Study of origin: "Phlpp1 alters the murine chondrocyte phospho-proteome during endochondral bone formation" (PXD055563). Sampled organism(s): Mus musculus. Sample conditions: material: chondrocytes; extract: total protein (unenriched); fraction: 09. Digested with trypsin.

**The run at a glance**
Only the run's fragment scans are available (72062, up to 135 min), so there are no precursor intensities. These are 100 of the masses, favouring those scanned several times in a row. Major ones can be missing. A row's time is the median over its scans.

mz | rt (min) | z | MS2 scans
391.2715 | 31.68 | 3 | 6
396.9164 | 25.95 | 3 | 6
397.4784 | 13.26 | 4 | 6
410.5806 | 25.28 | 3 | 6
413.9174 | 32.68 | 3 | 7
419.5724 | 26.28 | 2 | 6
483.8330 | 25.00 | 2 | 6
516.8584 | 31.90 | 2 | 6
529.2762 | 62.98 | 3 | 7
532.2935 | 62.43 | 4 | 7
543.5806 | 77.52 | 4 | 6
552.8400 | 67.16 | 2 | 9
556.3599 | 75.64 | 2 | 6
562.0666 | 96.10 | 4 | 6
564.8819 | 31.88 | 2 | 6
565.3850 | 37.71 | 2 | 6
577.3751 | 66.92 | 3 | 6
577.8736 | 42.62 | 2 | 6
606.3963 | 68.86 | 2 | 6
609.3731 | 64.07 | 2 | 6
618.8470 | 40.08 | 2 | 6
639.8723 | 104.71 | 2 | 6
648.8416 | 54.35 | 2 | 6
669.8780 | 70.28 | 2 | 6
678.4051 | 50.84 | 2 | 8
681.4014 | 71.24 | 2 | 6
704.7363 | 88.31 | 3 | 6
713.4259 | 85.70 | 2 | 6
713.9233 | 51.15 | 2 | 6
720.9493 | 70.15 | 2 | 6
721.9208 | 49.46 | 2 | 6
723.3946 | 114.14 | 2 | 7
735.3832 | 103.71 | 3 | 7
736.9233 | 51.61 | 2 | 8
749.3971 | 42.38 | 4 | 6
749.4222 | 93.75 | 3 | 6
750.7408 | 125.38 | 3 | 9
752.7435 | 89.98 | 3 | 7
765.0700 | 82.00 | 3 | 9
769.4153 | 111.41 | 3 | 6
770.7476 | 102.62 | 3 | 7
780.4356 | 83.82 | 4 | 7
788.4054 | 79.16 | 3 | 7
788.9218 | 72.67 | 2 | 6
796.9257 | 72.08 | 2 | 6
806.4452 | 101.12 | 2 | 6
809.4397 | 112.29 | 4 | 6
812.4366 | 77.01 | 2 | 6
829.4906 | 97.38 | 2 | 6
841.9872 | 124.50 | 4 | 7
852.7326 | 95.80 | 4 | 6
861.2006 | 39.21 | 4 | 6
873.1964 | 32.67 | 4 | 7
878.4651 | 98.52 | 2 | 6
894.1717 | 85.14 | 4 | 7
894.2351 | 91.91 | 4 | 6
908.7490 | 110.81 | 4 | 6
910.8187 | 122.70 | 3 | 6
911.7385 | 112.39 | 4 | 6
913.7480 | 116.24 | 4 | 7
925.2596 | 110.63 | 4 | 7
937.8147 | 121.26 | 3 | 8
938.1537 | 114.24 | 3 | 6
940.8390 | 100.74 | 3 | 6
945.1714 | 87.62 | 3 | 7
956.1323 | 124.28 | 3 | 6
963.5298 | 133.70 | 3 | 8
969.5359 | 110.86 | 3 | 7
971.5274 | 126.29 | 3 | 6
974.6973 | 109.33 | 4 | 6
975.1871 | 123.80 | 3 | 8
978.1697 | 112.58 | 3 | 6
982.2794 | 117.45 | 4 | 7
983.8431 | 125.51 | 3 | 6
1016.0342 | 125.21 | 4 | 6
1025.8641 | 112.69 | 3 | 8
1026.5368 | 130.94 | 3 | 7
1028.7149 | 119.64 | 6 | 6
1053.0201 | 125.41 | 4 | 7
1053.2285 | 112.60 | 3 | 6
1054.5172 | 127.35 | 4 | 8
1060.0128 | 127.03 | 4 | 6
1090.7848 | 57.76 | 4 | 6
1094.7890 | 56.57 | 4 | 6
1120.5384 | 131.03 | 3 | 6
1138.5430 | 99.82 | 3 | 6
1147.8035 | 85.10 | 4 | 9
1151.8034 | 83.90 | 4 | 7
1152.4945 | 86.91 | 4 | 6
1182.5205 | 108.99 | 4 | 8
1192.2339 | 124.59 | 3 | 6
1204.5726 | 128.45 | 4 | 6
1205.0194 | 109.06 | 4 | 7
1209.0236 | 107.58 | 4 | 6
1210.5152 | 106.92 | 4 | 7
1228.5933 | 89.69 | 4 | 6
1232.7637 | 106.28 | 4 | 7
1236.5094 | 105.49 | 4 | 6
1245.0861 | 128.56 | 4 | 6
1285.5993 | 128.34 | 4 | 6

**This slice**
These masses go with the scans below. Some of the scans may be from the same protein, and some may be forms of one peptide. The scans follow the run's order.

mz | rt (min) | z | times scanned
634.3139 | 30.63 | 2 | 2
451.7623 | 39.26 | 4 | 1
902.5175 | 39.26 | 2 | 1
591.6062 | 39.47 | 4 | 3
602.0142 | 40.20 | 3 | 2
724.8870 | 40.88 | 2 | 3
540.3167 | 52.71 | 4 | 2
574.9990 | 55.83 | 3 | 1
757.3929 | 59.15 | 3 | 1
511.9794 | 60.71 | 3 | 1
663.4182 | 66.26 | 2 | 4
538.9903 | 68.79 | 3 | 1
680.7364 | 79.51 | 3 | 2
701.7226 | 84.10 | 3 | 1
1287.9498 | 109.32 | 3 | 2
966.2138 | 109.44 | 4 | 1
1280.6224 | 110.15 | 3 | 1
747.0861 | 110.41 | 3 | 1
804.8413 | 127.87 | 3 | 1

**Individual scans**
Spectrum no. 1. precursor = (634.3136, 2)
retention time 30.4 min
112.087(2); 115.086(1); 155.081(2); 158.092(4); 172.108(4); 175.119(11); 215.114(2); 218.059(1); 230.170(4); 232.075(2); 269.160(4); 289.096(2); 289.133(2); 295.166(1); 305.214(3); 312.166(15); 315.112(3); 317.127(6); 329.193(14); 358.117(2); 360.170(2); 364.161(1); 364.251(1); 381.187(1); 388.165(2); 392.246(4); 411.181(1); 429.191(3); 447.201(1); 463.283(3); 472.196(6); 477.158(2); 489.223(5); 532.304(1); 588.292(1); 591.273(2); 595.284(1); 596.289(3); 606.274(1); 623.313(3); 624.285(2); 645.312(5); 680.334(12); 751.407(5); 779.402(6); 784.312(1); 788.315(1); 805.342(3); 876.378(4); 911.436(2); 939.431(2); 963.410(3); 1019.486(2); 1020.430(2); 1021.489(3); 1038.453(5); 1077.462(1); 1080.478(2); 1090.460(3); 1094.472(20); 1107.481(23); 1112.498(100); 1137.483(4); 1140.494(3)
Matched peaks:
112.087 → immonium R-NH3
158.092 → y_1-NH3+
175.119 → y_1+
215.114 → y_2-NH3+
289.096 → internal-AC(cam)G
305.214 → cleaved tag
312.166 → y_3-NH3+
315.112 → internal-C(cam)PG
317.127 → internal-C(cam)GV
329.193 → y_3+
364.251 → a_1+
388.165 → internal-AC(cam)GV
392.246 → b_1+
463.283 → b_2+
472.196 → y_4-NH3+
477.158 → internal-C(cam)GVC(cam)
489.223 → y_4+
588.292 → y_5+
623.313 → b_3+
645.312 → y_6+
680.334 → b_4+
751.407 → a_5+
779.402 → b_5+
788.315 → y_7-NH3+
805.342 → y_7+
876.378 → y_8+
911.436 → a_6+
939.431 → b_6+
Candidate peptides:
  (tmtpro)-SAC(cam)GVC(cam)PGR [0.99]
Protein: Large ribosomal subunit protein eL34 (Rpl34, Q9D1R9)

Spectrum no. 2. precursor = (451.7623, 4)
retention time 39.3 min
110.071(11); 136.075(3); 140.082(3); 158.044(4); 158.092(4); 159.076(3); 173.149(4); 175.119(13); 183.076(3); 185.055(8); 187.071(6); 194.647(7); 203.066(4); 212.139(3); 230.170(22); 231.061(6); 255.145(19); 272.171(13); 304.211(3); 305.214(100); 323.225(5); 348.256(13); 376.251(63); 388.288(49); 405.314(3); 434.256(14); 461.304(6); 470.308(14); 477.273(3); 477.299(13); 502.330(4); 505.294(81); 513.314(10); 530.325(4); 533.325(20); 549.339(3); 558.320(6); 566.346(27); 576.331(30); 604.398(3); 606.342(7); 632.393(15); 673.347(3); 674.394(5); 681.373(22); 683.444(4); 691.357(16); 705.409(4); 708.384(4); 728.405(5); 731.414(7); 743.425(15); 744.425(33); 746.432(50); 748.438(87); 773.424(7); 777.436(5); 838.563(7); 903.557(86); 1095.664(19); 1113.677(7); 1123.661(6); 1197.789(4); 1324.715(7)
Matched peaks:
305.214 → cleaved tag
348.256 → a_1+
376.251 → b_1+
477.299 → a_2+
505.294 → b_2+
558.320 → b_3-H2O+
566.346 → y_2+
576.331 → b_3+
606.342 → y_5-NH3++
673.347 → b_4-H2O+
681.373 → y_3+
691.357 → b_4+
1095.664 → y_4-H2O+
1113.677 → y_4+
1123.661 → b_5+
Candidate peptides:
  (tmtpro)-AEADK(tmtpro)N(deam)DK(tmtpro) [0.99]
Protein: Heat shock protein HSP 90-beta (Hsp90ab1, P11499) (or a close relative)

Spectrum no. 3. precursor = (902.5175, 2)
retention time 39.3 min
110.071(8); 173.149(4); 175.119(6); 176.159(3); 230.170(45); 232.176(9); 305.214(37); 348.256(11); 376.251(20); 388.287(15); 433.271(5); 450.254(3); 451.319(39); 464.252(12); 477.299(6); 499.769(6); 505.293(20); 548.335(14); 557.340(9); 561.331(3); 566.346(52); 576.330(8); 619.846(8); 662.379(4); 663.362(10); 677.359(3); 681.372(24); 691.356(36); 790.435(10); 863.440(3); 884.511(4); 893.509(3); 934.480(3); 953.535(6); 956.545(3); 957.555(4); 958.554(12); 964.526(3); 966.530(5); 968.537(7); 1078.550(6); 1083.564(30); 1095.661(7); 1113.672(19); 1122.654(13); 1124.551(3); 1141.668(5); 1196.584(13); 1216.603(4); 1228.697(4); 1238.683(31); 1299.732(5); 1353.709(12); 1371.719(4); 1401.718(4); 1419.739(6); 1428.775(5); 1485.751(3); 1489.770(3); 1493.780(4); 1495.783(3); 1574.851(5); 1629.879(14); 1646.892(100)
The same neutral mass as scan 2, in a different charge state and at about the same time. Shared peaks include scan 2's b_1+, b_2+, b_3+, b_4+, y_2+, y_3+ and y_4+.
Matched peaks:
305.214 → cleaved tag
348.256 → a_1+
376.251 → b_1+
451.319 → y_1+
477.299 → a_2+
505.293 → b_2+
548.335 → a_3+
557.340 → y_4++
566.346 → y_2+
576.330 → b_3+
619.846 → b_6++
663.362 → y_3-H2O+
677.359 → b_7++
681.372 → y_3+
691.356 → b_4+
893.509 → precursor-H2O++
1095.661 → y_4-H2O+
1113.672 → y_4+
1228.697 → y_5+
1238.683 → b_6+
1299.732 → y_6+
1353.709 → b_7+
1428.775 → y_7+
Candidate peptides:
  (tmtpro)-AEADK(tmtpro)N(deam)DK(tmtpro) [0.99]
Protein: Heat shock protein HSP 90-beta (Hsp90ab1, P11499) (or a close relative)

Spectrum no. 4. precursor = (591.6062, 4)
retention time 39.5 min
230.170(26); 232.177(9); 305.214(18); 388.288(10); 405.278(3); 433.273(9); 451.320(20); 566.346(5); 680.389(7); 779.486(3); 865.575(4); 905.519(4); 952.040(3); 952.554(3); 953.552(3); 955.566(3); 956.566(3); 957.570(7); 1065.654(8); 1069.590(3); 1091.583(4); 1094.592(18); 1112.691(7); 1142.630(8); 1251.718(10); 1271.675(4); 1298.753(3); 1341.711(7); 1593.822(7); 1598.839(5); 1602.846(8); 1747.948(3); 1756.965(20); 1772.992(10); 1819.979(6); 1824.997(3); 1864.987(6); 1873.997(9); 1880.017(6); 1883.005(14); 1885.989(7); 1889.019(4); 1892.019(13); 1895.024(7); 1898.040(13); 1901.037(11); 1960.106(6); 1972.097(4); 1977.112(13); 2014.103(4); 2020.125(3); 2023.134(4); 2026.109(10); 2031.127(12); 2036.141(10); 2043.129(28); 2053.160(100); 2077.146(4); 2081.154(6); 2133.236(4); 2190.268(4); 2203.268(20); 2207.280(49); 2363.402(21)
Matched peaks:
305.214 → cleaved tag
405.278 → a_1+
433.273 → b_1+
451.320 → y_1+
566.346 → y_2+
680.389 → y_3+
865.575 → b_2+
1065.654 → b_4+
1112.691 → y_4+
1251.718 → b_6+
1298.753 → y_6+
2363.402 → precursor+
Candidate peptides:
  (tmtpro)-QK(tmtpro)AEADK(tmtpro)NDK(tmtpro) [0.90]
Protein: Heat shock protein HSP 90-beta (Hsp90ab1, P11499) (or a close relative)

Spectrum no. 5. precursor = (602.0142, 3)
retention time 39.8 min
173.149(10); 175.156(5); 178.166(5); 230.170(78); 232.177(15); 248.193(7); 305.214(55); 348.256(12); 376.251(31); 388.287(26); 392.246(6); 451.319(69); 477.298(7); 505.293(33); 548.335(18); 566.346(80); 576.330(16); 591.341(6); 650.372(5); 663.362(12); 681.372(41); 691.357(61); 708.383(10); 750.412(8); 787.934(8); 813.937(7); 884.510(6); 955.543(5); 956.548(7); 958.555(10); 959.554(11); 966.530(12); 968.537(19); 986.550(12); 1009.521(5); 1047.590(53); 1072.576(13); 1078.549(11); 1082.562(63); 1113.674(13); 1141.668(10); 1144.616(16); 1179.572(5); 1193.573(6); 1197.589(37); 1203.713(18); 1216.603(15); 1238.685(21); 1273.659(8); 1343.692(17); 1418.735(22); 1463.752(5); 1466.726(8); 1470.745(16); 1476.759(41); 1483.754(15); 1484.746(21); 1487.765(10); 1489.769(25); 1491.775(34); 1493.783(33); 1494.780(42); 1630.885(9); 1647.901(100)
Same neutral mass as scan 3, in a different charge state. Shared peaks include that scan's b_2+, b_3+, b_4+, b_6+, y_1+, y_2+, y_3+ and y_4+.
Matched peaks:
305.214 → cleaved tag
348.256 → a_1+
376.251 → b_1+
451.319 → y_1+
477.298 → a_2+
505.293 → b_2+
548.335 → a_3+
566.346 → y_2+
576.330 → b_3+
650.372 → y_6++
663.362 → y_3-H2O+
681.372 → y_3+
691.357 → b_4+
1113.674 → y_4+
1238.685 → b_6+
Candidate peptides:
  (tmtpro)-AEADK(tmtpro)N(deam)DK(tmtpro) [0.99]
Protein: Heat shock protein HSP 90-beta (Hsp90ab1, P11499) (or a close relative)

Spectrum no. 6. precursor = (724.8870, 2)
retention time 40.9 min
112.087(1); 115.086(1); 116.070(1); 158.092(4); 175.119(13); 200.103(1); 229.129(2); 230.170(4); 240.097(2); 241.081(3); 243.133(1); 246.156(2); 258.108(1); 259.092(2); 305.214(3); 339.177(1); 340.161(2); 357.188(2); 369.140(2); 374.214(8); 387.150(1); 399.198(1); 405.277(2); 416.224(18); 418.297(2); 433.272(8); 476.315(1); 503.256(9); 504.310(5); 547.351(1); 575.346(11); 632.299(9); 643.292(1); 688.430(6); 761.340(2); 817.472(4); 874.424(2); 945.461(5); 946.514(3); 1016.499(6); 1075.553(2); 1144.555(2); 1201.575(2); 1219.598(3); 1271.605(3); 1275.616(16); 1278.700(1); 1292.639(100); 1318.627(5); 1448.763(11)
Matched peaks:
112.087 → immonium R-NH3
158.092 → y_1-NH3+
175.119 → y_1+
229.129 → y_2-NH3+
246.156 → y_2+
305.214 → cleaved tag
357.188 → y_3-NH3+
369.140 → internal-EEQ-H2O
374.214 → y_3+
387.150 → internal-EEQ
405.277 → a_1+
433.272 → b_1+
476.315 → a_2+
503.256 → y_4+
504.310 → b_2+
547.351 → a_3+
575.346 → b_3+
632.299 → y_5+
688.430 → b_4+
761.340 → y_6+
817.472 → b_5+
874.424 → y_7+
945.461 → y_8+
946.514 → b_6+
1016.499 → y_9+
1075.553 → b_7+
1448.763 → precursor+
Candidate peptides:
  (tmtpro)-QAALEEEQAR [0.99]
Protein: Phosphatidylinositol-binding clathrin assembly protein (Picalm, Q7M6Y3)

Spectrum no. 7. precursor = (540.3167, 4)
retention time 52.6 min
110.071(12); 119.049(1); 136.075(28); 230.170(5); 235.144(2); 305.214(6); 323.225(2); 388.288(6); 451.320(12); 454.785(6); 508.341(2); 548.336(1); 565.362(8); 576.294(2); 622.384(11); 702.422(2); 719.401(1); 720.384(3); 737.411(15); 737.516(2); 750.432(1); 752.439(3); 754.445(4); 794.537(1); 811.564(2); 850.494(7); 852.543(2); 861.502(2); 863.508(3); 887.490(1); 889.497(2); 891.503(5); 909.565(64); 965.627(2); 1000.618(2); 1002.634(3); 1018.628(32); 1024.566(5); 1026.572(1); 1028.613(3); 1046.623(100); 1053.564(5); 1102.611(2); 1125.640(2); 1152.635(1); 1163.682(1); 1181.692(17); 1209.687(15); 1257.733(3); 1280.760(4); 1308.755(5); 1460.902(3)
Matched peaks:
110.071 → immonium H
136.075 → immonium Y
305.214 → cleaved tag
451.320 → y_1+
548.336 → y_2-NH3+
565.362 → y_2+
622.384 → y_3+
702.422 → b_7-H2O++
719.401 → y_4-H2O+
720.384 → y_4-NH3+
737.411 → y_4+
737.516 → b_1+
794.537 → b_2+
850.494 → y_5+
909.565 → b_3+
1018.628 → a_4+
1028.613 → b_4-H2O+
1046.623 → b_4+
1181.692 → a_5+
1209.687 → b_5+
1280.760 → a_6+
1308.755 → b_6+
Candidate peptides:
  (tmtpro)-K(tmtpro)GDHYVLN(deam)GNK(tmtpro) [0.99]
Protein: Isovaleryl-CoA dehydrogenase, mitochondrial (Ivd, Q9JHI5)

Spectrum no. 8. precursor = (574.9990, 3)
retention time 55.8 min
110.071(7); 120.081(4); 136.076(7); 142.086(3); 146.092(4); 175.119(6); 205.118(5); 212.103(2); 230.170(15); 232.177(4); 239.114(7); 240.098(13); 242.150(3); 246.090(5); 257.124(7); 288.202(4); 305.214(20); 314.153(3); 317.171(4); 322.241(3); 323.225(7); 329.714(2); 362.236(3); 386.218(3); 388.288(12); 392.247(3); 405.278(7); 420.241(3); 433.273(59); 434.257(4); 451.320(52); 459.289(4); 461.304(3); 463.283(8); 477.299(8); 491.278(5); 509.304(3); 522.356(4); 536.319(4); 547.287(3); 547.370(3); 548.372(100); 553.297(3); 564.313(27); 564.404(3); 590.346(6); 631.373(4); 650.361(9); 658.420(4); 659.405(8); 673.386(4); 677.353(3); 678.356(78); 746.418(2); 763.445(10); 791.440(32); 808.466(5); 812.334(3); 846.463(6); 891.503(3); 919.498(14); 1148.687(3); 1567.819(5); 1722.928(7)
Matched peaks:
242.150 → internal-LQ
246.090 → internal-MN
257.124 → internal-QQ
305.214 → cleaved tag
405.278 → a_1+
433.273 → b_1+
451.320 → y_1+
536.319 → a_2+
547.287 → b_2-NH3+
548.372 → y_2+
564.313 → b_2+
650.361 → a_3+
658.420 → y_3-H2O+
659.405 → y_3-NH3+
678.356 → b_3+
763.445 → a_4+
791.440 → b_4+
891.503 → a_5+
919.498 → b_5+
Candidate peptides:
  (tmtpro)-QMNLQQQPK(tmtpro) [0.99]
Protein: Serine/threonine-protein kinase PAK 1 (Pak1, O88643) (or a close relative)

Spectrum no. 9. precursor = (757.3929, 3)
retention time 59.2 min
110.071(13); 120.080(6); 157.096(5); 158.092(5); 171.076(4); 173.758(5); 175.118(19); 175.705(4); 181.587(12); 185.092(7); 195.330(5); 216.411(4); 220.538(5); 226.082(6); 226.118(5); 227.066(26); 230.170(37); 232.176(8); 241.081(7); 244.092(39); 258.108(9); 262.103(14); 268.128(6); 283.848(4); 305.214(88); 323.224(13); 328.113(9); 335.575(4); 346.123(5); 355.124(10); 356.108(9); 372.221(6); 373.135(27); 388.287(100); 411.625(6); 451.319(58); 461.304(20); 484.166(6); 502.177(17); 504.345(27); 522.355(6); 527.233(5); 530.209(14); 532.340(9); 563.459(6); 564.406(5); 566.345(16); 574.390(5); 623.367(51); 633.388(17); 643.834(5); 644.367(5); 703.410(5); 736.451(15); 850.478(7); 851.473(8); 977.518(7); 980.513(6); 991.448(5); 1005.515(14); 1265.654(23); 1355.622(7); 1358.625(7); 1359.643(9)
Matched peaks:
227.066 → b_2-H2O+
305.214 → cleaved tag
328.113 → internal-TED-H2O
346.123 → internal-TED
355.124 → b_3-H2O+
356.108 → b_3-NH3+
373.135 → b_3+
451.319 → y_1+
484.166 → b_4-H2O+
502.177 → b_4+
530.209 → internal-PSTED
566.345 → y_2+
623.367 → y_3+
633.388 → internal-EAK(tmtpro)
736.451 → y_4+
851.473 → y_5+
977.518 → a_6+
980.513 → y_6+
1005.515 → b_6+
1265.654 → y_9+
Candidate peptides:
  (ac)-SDQEAK(tmtpro)PSTEDLGDK(tmtpro) [0.99]
Protein: Small ubiquitin-related modifier 1 (Sumo1, P63166)

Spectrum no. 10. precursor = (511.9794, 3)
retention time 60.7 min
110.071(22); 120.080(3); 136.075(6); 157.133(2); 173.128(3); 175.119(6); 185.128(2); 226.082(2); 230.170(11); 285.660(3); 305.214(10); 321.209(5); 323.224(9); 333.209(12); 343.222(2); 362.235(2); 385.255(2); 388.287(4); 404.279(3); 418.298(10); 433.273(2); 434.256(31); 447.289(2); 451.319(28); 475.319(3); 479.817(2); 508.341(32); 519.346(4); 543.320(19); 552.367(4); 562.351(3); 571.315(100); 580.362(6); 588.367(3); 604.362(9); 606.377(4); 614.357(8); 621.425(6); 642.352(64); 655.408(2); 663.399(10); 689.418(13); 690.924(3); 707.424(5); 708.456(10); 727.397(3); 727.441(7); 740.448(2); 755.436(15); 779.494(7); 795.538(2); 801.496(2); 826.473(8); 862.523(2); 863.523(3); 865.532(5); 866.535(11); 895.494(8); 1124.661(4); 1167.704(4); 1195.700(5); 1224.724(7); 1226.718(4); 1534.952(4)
Matched peaks:
110.071 → immonium H
157.133 → internal-AL-CO
185.128 → internal-AL
305.214 → cleaved tag
434.256 → b_1+
451.319 → y_1+
508.341 → y_2+
543.320 → a_2+
571.315 → b_2+
614.357 → a_3+
621.425 → y_3+
642.352 → b_3+
708.456 → y_4+
727.441 → a_4+
755.436 → b_4+
779.494 → y_5+
826.473 → b_5+
895.494 → b_6-H2O+
Candidate peptides:
  (tmtpro)-EHALASLGK(tmtpro) [0.99]
Protein: Zinc phosphodiesterase ELAC protein 2 (Elac2, Q80Y81)

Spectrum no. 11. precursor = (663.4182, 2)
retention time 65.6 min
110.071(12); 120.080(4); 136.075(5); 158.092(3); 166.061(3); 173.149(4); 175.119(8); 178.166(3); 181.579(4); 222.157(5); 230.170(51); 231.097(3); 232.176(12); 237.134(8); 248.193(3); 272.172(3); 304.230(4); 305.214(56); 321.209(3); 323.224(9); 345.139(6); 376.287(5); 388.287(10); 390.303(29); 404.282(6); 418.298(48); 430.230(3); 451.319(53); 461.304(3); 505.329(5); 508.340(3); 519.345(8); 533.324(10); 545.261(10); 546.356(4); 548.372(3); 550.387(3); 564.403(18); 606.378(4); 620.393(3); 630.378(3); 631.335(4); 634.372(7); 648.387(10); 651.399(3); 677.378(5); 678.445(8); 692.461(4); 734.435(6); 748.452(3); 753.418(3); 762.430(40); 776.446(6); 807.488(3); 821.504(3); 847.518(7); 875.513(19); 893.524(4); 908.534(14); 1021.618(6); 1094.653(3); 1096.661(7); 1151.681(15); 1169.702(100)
Matched peaks:
305.214 → cleaved tag
390.303 → a_1+
418.298 → b_1+
451.319 → y_1+
505.329 → a_2+
533.324 → b_2+
550.387 → y_2+
677.378 → b_4+
748.452 → a_5+
776.446 → b_5+
847.518 → a_6+
875.513 → b_6+
908.534 → y_6+
Candidate peptides:
  (tmtpro)-LDSGVVK(tmtpro) [0.70]
  another sequence or form [0.30]
Protein: Serine/threonine-protein kinase DCLK1 (Dclk1, Q9JLM8) (or a close relative), if the peptide is right

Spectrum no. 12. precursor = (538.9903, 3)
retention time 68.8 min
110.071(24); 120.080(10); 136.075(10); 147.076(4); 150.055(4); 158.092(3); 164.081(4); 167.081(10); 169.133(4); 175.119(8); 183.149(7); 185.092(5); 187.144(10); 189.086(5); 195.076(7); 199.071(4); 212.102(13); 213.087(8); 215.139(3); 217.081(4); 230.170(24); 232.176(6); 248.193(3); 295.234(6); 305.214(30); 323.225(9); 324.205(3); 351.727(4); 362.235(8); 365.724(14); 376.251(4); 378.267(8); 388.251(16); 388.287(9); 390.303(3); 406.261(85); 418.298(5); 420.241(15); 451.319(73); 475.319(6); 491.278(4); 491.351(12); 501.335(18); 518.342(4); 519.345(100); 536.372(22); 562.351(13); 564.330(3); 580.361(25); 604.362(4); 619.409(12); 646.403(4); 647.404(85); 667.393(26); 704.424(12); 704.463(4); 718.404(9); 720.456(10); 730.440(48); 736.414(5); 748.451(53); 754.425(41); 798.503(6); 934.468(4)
Matched peaks:
187.144 → internal-TL-CO
189.086 → internal-SE-CO
199.071 → internal-SE-H2O
215.139 → internal-TL
217.081 → internal-SE
305.214 → cleaved tag
378.267 → a_1+
406.261 → b_1+
451.319 → y_1+
491.351 → a_2+
501.335 → b_2-H2O+
519.345 → b_2+
562.351 → y_2-H2O+
580.361 → y_2+
619.409 → a_3+
647.404 → b_3+
667.393 → y_3+
720.456 → a_4+
730.440 → b_4-H2O+
736.414 → y_4-H2O+
748.451 → b_4+
754.425 → y_4+
Candidate peptides:
  (tmtpro)-TLQTLSSEK(tmtpro) [0.99]
Protein: Serine/threonine-protein kinase DCLK1 (Dclk1, Q9JLM8)

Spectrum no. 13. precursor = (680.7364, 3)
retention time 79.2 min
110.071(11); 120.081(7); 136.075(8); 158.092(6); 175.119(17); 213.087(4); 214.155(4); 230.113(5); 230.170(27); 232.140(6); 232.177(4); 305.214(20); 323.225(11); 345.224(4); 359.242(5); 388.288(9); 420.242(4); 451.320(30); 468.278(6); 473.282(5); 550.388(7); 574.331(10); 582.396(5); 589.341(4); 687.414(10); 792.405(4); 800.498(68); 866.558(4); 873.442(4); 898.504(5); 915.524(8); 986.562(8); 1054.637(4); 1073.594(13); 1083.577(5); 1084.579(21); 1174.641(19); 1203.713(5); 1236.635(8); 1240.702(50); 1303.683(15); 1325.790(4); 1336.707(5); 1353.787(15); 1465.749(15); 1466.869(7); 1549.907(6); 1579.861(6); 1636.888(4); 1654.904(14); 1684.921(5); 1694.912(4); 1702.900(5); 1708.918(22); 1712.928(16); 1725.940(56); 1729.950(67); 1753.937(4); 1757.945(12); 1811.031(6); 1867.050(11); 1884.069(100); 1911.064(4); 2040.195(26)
Matched peaks:
158.092 → y_1-NH3+
175.119 → y_1+
232.140 → y_2+
305.214 → cleaved tag
345.224 → y_3+
473.282 → y_4+
574.331 → y_5+
687.414 → y_6+
800.498 → y_7+
866.558 → b_2+
898.504 → y_8-NH3+
915.524 → y_8+
986.562 → y_9+
1054.637 → b_4+
1073.594 → y_10+
1174.641 → y_11+
1240.702 → b_6+
1303.683 → y_12+
1325.790 → a_7+
1353.787 → b_7+
1466.869 → b_8+
1549.907 → b_9-H2O+
2040.195 → precursor+
Candidate peptides:
  (tmtpro)-K(tmtpro)ETSADILTQIGR [0.99]
Protein: Voltage-gated monoatomic cation channel TMEM109 (Tmem109, Q3UBX0)

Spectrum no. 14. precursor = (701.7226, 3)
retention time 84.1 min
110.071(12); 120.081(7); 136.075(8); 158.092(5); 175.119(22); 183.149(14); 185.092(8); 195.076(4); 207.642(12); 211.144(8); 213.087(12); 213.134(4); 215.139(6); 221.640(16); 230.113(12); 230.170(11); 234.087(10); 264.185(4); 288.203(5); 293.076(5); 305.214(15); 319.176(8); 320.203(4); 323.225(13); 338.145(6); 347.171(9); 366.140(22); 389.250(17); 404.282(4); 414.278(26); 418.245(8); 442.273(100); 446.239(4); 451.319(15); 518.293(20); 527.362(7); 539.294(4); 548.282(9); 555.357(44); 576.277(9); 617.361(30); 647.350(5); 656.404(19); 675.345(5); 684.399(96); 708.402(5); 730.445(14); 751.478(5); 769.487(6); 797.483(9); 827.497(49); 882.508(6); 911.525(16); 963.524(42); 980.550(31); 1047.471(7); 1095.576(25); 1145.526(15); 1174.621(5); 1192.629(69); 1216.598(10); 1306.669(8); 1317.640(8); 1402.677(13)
Matched peaks:
110.071 → immonium H
158.092 → y_1-NH3+
175.119 → y_1+
183.149 → internal-PI-CO
185.092 → internal-PD-CO
211.144 → internal-PI
213.087 → internal-PD
215.139 → internal-TL
221.640 → b_1++
288.203 → y_2+
305.214 → cleaved tag
366.140 → internal-PDH(ox)
389.250 → y_3+
414.278 → a_1+
442.273 → b_1+
518.293 → y_4+
527.362 → a_2+
555.357 → b_2+
576.277 → internal-PDH(ox)PI
617.361 → y_5+
656.404 → a_3+
675.345 → internal-PDH(ox)PIV
684.399 → b_3+
730.445 → y_6+
769.487 → a_4+
797.483 → b_4+
827.497 → y_7+
911.525 → b_5+
963.524 → y_8-NH3+
980.550 → y_8+
1095.576 → y_9+
1174.621 → y_10-H2O+
1192.629 → y_10+
1306.669 → y_11+
Candidate peptides:
  (tmtpro)-HLEINPDH(ox)PIVETLR [0.90]
Protein: Heat shock protein HSP 90-beta (Hsp90ab1, P11499)

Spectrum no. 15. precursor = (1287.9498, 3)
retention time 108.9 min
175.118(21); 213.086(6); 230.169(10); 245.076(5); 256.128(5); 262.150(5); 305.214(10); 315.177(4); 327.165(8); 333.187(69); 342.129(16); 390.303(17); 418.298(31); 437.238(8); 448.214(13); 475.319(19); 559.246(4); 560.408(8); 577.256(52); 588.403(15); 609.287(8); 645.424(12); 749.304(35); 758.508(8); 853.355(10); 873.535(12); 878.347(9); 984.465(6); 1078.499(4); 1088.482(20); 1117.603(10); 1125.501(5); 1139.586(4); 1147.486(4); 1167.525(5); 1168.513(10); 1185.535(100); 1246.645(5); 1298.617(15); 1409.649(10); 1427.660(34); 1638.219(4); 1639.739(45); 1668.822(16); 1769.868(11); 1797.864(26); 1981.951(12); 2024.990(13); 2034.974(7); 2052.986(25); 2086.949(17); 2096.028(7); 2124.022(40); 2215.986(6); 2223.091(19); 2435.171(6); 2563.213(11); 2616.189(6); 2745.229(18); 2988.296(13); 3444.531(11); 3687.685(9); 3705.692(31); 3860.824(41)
Matched peaks:
175.118 → y_1+
213.086 → internal-PD
245.076 → internal-DE
256.128 → internal-PSA
262.150 → y_2+
305.214 → cleaved tag
315.177 → y_3-H2O+
327.165 → internal-PSAA
333.187 → y_3+
342.129 → internal-PDE
390.303 → a_1+
418.298 → b_1+
437.238 → internal-EIPP
448.214 → y_4+
475.319 → b_2+
559.246 → y_5-H2O+
560.408 → a_3+
577.256 → y_5+
588.403 → b_3+
609.287 → internal-PPLEGD
645.424 → b_4+
749.304 → y_7+
758.508 → b_5+
873.535 → b_6+
878.347 → y_8+
984.465 → y_19++
1088.482 → y_10+
1117.603 → b_8+
1167.525 → y_11-H2O+
1168.513 → y_11-NH3+
1185.535 → y_11+
1246.645 → b_9+
1298.617 → y_12+
1409.649 → y_13-H2O+
1427.660 → y_13+
1639.739 → y_15+
1769.868 → a_14+
1797.864 → b_14+
1981.951 → b_16+
2024.990 → a_17+
2034.974 → b_17-H2O+
2052.986 → b_17+
2096.028 → a_18+
2124.022 → b_18+
2215.986 → y_21+
2223.091 → b_19+
2435.171 → b_21+
2616.189 → y_25+
2745.229 → y_26+
3444.531 → y_33+
3687.685 → b_33+
Candidate peptides:
  (tmtpro)-LGLGIDEDEVTAEEPSAAVPDEIPPLEGDEDASR with a sodium ion in place of a proton (+21.982 Da) (unlocalised) [0.90]
Protein: Heat shock protein HSP 90-beta (Hsp90ab1, P11499)

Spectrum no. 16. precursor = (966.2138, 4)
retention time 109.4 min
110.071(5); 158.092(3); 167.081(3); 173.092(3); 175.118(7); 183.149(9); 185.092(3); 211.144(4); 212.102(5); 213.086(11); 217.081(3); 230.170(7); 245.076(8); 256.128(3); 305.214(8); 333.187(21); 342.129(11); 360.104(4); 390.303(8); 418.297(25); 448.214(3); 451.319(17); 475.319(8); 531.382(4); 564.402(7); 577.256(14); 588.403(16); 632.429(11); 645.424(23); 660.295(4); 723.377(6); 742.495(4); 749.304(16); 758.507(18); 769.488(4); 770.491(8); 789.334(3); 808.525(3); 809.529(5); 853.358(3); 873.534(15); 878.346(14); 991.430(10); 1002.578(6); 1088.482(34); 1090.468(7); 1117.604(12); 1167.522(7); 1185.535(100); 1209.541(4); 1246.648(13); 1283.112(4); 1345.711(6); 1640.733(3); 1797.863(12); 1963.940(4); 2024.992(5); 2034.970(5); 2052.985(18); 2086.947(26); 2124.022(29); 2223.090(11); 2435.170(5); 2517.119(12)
Same neutral mass as scan 15, at another charge. A modification may sit on another residue here, which would move the fragments between the two sites. Recurring here: that scan's y_1+, y_3+, y_4+, y_5+, y_7+, y_8+, y_10+ and y_11+.
Matched peaks:
158.092 → y_1-NH3+
167.081 → internal-PS-H2O
173.092 → internal-TA
175.118 → y_1+
183.149 → internal-IP-CO
185.092 → internal-PS
211.144 → internal-IP
213.086 → internal-PD
217.081 → internal-DE-CO
245.076 → internal-DE
256.128 → internal-PSA
305.214 → cleaved tag
333.187 → y_3+
342.129 → internal-PDE
360.104 → internal-DED
390.303 → a_1+
418.297 → b_1+
448.214 → y_4+
475.319 → b_2+
577.256 → y_5+
588.403 → b_3+
645.424 → b_4+
749.304 → y_7+
758.507 → b_5+
873.534 → b_6+
878.346 → y_8+
991.430 → y_9+
1002.578 → b_7+
1088.482 → y_10+
1117.604 → b_8+
1167.522 → y_11-H2O+
1185.535 → y_11+
1246.648 → b_9+
1345.711 → b_10+
1797.863 → b_14+
1963.940 → b_16-H2O+
2024.992 → a_17+
2034.970 → b_17-H2O+
2052.985 → b_17+
2124.022 → b_18+
2223.090 → b_19+
2435.170 → b_21+
2517.119 → y_24+
Candidate peptides:
  (tmtpro)-LGLGIDEDEVTAEEPSAAVPDEIPPLEGDEDASR and a sodium ion in place of a proton (+21.982 Da), position not fixed by the fragments [0.90]
Protein: Heat shock protein HSP 90-beta (Hsp90ab1, P11499)

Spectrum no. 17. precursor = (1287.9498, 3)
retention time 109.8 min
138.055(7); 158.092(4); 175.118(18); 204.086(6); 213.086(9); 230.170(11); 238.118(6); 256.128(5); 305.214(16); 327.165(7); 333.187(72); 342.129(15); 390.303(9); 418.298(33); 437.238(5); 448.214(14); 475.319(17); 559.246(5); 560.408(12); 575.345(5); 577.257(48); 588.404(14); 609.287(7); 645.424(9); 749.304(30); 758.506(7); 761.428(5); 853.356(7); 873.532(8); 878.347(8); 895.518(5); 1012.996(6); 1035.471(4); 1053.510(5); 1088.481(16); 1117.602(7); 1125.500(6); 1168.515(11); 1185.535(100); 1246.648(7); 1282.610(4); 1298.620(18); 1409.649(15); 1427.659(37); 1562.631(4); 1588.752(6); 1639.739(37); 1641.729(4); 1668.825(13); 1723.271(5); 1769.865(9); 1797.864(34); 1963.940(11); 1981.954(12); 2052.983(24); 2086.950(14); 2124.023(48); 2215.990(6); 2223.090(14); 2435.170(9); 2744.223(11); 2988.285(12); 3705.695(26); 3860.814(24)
The same precursor as scan 15. A modification may sit on another residue here, which would move the fragments between the two sites. Shared peaks include scan 15's y_5+, y_7+, y_8+, y_10+, y_11+, y_12+, y_13+ and y_15+.
Matched peaks:
158.092 → y_1-NH3+
175.118 → y_1+
213.086 → internal-PD
238.118 → internal-PSA-H2O
256.128 → internal-PSA
305.214 → cleaved tag
327.165 → internal-PSAA
333.187 → y_3+
342.129 → internal-PDE
390.303 → a_1+
418.298 → b_1+
437.238 → internal-EIPP
448.214 → y_4+
475.319 → b_2+
559.246 → y_5-H2O+
560.408 → a_3+
577.257 → y_5+
588.404 → b_3+
609.287 → internal-PPLEGD
645.424 → b_4+
749.304 → y_7+
758.506 → b_5+
873.532 → b_6+
878.347 → y_8+
1088.481 → y_10+
1117.602 → b_8+
1168.515 → y_11-NH3+
1185.535 → y_11+
1246.648 → b_9+
1298.620 → y_12+
1409.649 → y_13-H2O+
1427.659 → y_13+
1639.739 → y_15+
1668.825 → b_13+
1769.865 → a_14+
1797.864 → b_14+
1963.940 → b_16-H2O+
1981.954 → b_16+
2052.983 → b_17+
2124.023 → b_18+
2223.090 → b_19+
2435.170 → b_21+
Candidate peptides:
  (tmtpro)-LGLGIDEDEVTAEEPSAAVPDEIPPLEGDEDASR with a sodium ion in place of a proton (+21.982 Da); the site is not settled [0.90]
Protein: Heat shock protein HSP 90-beta (Hsp90ab1, P11499)

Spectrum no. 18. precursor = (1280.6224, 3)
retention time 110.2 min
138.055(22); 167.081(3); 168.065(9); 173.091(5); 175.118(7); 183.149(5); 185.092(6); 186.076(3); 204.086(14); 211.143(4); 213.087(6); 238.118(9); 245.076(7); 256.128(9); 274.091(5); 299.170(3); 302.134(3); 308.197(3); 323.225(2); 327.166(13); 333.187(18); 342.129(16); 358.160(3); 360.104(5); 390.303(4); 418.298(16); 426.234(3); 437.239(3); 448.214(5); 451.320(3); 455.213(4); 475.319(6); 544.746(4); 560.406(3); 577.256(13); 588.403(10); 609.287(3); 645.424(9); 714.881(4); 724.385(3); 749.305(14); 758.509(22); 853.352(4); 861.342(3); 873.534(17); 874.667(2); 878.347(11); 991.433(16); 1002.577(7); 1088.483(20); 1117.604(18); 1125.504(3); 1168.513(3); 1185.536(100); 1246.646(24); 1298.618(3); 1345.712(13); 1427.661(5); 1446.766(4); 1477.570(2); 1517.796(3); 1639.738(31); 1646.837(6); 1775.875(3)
Against scan 16, this peptide measures about 21.98 Da lighter. Recurring here: scan 16's y_3+, y_4+, y_5+, y_7+, y_8+, y_9+, y_10+ and y_11+. Shifted by that mass: scan 16's b_14+ to 1775.875.
Matched peaks:
167.081 → internal-PS-H2O
173.091 → internal-TA
175.118 → y_1+
183.149 → internal-IP-CO
185.092 → internal-PS
211.143 → internal-IP
213.087 → internal-PD
238.118 → internal-PSA-H2O
245.076 → internal-DE
256.128 → internal-PSA
302.134 → internal-TAE
308.197 → internal-IPP
327.166 → internal-PSAA
333.187 → y_3+
342.129 → internal-PDE
358.160 → internal-IDE
360.104 → internal-DED
390.303 → a_1+
418.298 → b_1+
426.234 → internal-PSAAV
437.239 → internal-EIPP
448.214 → y_4+
455.213 → internal-PDEI
475.319 → b_2+
544.746 → y_10++
560.406 → a_3+
577.256 → y_5+
588.403 → b_3+
609.287 → internal-PPLEGD
645.424 → b_4+
749.305 → y_7+
758.509 → b_5+
873.534 → b_6+
878.347 → y_8+
991.433 → y_9+
1002.577 → b_7+
1088.483 → y_10+
1117.604 → b_8+
1168.513 → y_11-NH3+
1185.536 → y_11+
1246.646 → b_9+
1298.618 → y_12+
1345.712 → b_10+
1427.661 → y_13+
1446.766 → b_11+
1517.796 → b_12+
1639.738 → y_15+
1646.837 → b_13+
1775.875 → b_14+
Candidate peptides:
  (tmtpro)-LGLGIDEDEVTAEEPSAAVPDEIPPLEGDEDASR [0.99]
Protein: Heat shock protein HSP 90-beta (Hsp90ab1, P11499)

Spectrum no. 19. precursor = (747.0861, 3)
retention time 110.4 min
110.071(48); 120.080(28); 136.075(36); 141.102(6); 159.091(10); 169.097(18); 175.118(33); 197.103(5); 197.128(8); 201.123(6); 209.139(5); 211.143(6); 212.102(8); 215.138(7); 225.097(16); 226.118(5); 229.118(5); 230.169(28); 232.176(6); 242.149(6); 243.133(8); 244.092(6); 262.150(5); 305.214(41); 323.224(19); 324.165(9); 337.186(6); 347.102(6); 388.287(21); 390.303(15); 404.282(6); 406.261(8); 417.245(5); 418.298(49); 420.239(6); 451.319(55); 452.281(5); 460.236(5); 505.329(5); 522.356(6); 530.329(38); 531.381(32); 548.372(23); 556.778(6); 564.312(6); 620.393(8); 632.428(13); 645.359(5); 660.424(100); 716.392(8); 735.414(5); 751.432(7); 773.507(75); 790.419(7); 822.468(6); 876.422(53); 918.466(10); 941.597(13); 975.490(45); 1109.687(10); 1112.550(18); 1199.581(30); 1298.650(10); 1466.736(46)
Matched peaks:
110.071 → immonium H
141.102 → internal-PA-CO
169.097 → internal-PA
175.118 → y_1+
197.103 → internal-SH-CO
201.123 → internal-DL-CO
211.143 → internal-IP
215.138 → internal-LE-CO
225.097 → internal-SH
229.118 → internal-DL
243.133 → internal-LE
305.214 → cleaved tag
324.165 → internal-VSH
347.102 → internal-C(cam)AD
390.303 → a_1+
417.245 → y_3+
418.298 → b_1+
530.329 → y_4+
531.381 → b_2+
556.778 → y_9++
632.428 → a_3+
645.359 → y_5+
660.424 → b_3+
716.392 → y_6+
773.507 → b_4+
790.419 → y_14++
876.422 → y_7+
941.597 → b_6+
975.490 → y_8+
1109.687 → b_8-H2O+
1112.550 → y_9+
1199.581 → y_10+
1298.650 → y_11+
1466.736 → y_13+
Candidate peptides:
  (tmtpro)-LLEIPAVSHVC(cam)ADLLER [0.99]
Protein: Zinc finger and BTB domain-containing protein 7A (Zbtb7a, O88939)

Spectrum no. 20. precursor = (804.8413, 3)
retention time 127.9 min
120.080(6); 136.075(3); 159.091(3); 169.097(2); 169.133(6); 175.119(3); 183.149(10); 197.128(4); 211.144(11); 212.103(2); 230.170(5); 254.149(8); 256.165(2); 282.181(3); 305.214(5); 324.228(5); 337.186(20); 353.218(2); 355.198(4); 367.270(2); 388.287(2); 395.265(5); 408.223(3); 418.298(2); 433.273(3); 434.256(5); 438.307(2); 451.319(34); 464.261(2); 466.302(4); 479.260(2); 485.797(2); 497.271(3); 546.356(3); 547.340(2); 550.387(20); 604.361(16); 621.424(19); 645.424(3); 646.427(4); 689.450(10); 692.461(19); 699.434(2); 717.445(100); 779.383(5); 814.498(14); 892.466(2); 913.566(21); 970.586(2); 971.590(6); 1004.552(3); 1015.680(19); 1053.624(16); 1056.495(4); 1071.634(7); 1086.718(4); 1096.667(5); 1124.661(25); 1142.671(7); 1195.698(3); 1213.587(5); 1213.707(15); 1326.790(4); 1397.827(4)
Matched peaks:
169.097 → internal-AP
169.133 → internal-PV-CO
183.149 → internal-LP-CO
197.128 → internal-PV
211.144 → internal-LP
254.149 → internal-PVG
256.165 → internal-AAI
282.181 → internal-IAP
305.214 → cleaved tag
324.228 → internal-PII
353.218 → internal-AIAP
355.198 → internal-PVGT
395.265 → internal-IAPI
434.256 → b_1+
451.319 → y_1+
466.302 → internal-PIIAA
497.271 → internal-PVGTAA
547.340 → b_2+
550.387 → y_2+
604.361 → b_3+
621.424 → y_3+
689.450 → a_4+
692.461 → y_4+
699.434 → b_4-H2O+
717.445 → b_4+
814.498 → b_5+
913.566 → b_6+
970.586 → b_7+
1015.680 → y_7+
1053.624 → b_8-H2O+
1071.634 → b_8+
1086.718 → y_8+
1124.661 → b_9-H2O+
1142.671 → b_9+
1195.698 → b_10-H2O+
1213.707 → b_10+
1326.790 → b_11+
1397.827 → b_12+
Candidate peptides:
  (tmtpro)-ELGLPVGTAAIAPIIAAVK(tmtpro) [0.99]
Protein: Zinc phosphodiesterase ELAC protein 2 (Elac2, Q80Y81)

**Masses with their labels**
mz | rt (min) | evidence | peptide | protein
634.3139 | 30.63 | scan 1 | (tmtpro)-SAC(cam)GVC(cam)PGR | Rpl34
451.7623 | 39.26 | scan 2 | (tmtpro)-AEADK(tmtpro)N(deam)DK(tmtpro) | Hsp90ab1 (or a close relative)
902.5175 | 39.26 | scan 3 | (tmtpro)-AEADK(tmtpro)N(deam)DK(tmtpro) | Hsp90ab1 (or a close relative)
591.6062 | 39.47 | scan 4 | (tmtpro)-QK(tmtpro)AEADK(tmtpro)NDK(tmtpro) | Hsp90ab1 (or a close relative)
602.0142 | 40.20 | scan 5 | (tmtpro)-AEADK(tmtpro)N(deam)DK(tmtpro) | Hsp90ab1 (or a close relative)
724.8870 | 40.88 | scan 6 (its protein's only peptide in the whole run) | (tmtpro)-QAALEEEQAR | Picalm (rests on one peptide)
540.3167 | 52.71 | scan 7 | (tmtpro)-K(tmtpro)GDHYVLN(deam)GNK(tmtpro) | Ivd
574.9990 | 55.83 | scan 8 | (tmtpro)-QMNLQQQPK(tmtpro) | Pak1 (or a close relative)
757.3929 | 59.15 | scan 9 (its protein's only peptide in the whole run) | (ac)-SDQEAK(tmtpro)PSTEDLGDK(tmtpro) | Sumo1 (rests on one peptide)
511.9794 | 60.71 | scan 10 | (tmtpro)-EHALASLGK(tmtpro) | Elac2
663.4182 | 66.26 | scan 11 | (tmtpro)-LDSGVVK(tmtpro) (uncertain) | Dclk1 (or a close relative), if the peptide is right
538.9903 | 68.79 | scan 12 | (tmtpro)-TLQTLSSEK(tmtpro) | Dclk1
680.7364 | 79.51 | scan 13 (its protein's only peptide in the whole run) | (tmtpro)-K(tmtpro)ETSADILTQIGR | Tmem109 (rests on one peptide)
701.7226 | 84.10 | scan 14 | (tmtpro)-HLEINPDH(ox)PIVETLR | Hsp90ab1
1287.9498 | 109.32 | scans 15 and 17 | (tmtpro)-LGLGIDEDEVTAEEPSAAVPDEIPPLEGDEDASR and a sodium ion in place of a proton (+21.982 Da), position not fixed by the fragments | Hsp90ab1
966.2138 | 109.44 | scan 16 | (tmtpro)-LGLGIDEDEVTAEEPSAAVPDEIPPLEGDEDASR + a sodium ion in place of a proton (+21.982 Da) (site open) | Hsp90ab1
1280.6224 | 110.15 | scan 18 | (tmtpro)-LGLGIDEDEVTAEEPSAAVPDEIPPLEGDEDASR | Hsp90ab1
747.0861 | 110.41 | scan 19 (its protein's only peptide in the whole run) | (tmtpro)-LLEIPAVSHVC(cam)ADLLER | Zbtb7a (rests on one peptide)
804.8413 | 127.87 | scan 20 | (tmtpro)-ELGLPVGTAAIAPIIAAVK(tmtpro) | Elac2

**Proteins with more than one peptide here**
- Scans 2, 3, 4, 5, 14, 15, 16, 17 and 18: 4 peptides of Heat shock protein HSP 90-beta (Hsp90ab1, P11499). These scans cover residues 625-649 and 686-719 of its 724 residues. 2 of the peptides could also come from a close relative.
- Scans 10 and 20: 2 peptides of Zinc phosphodiesterase ELAC protein 2 (Elac2, Q80Y81). These scans cover residues 257-275 and 559-567 of its 831 residues.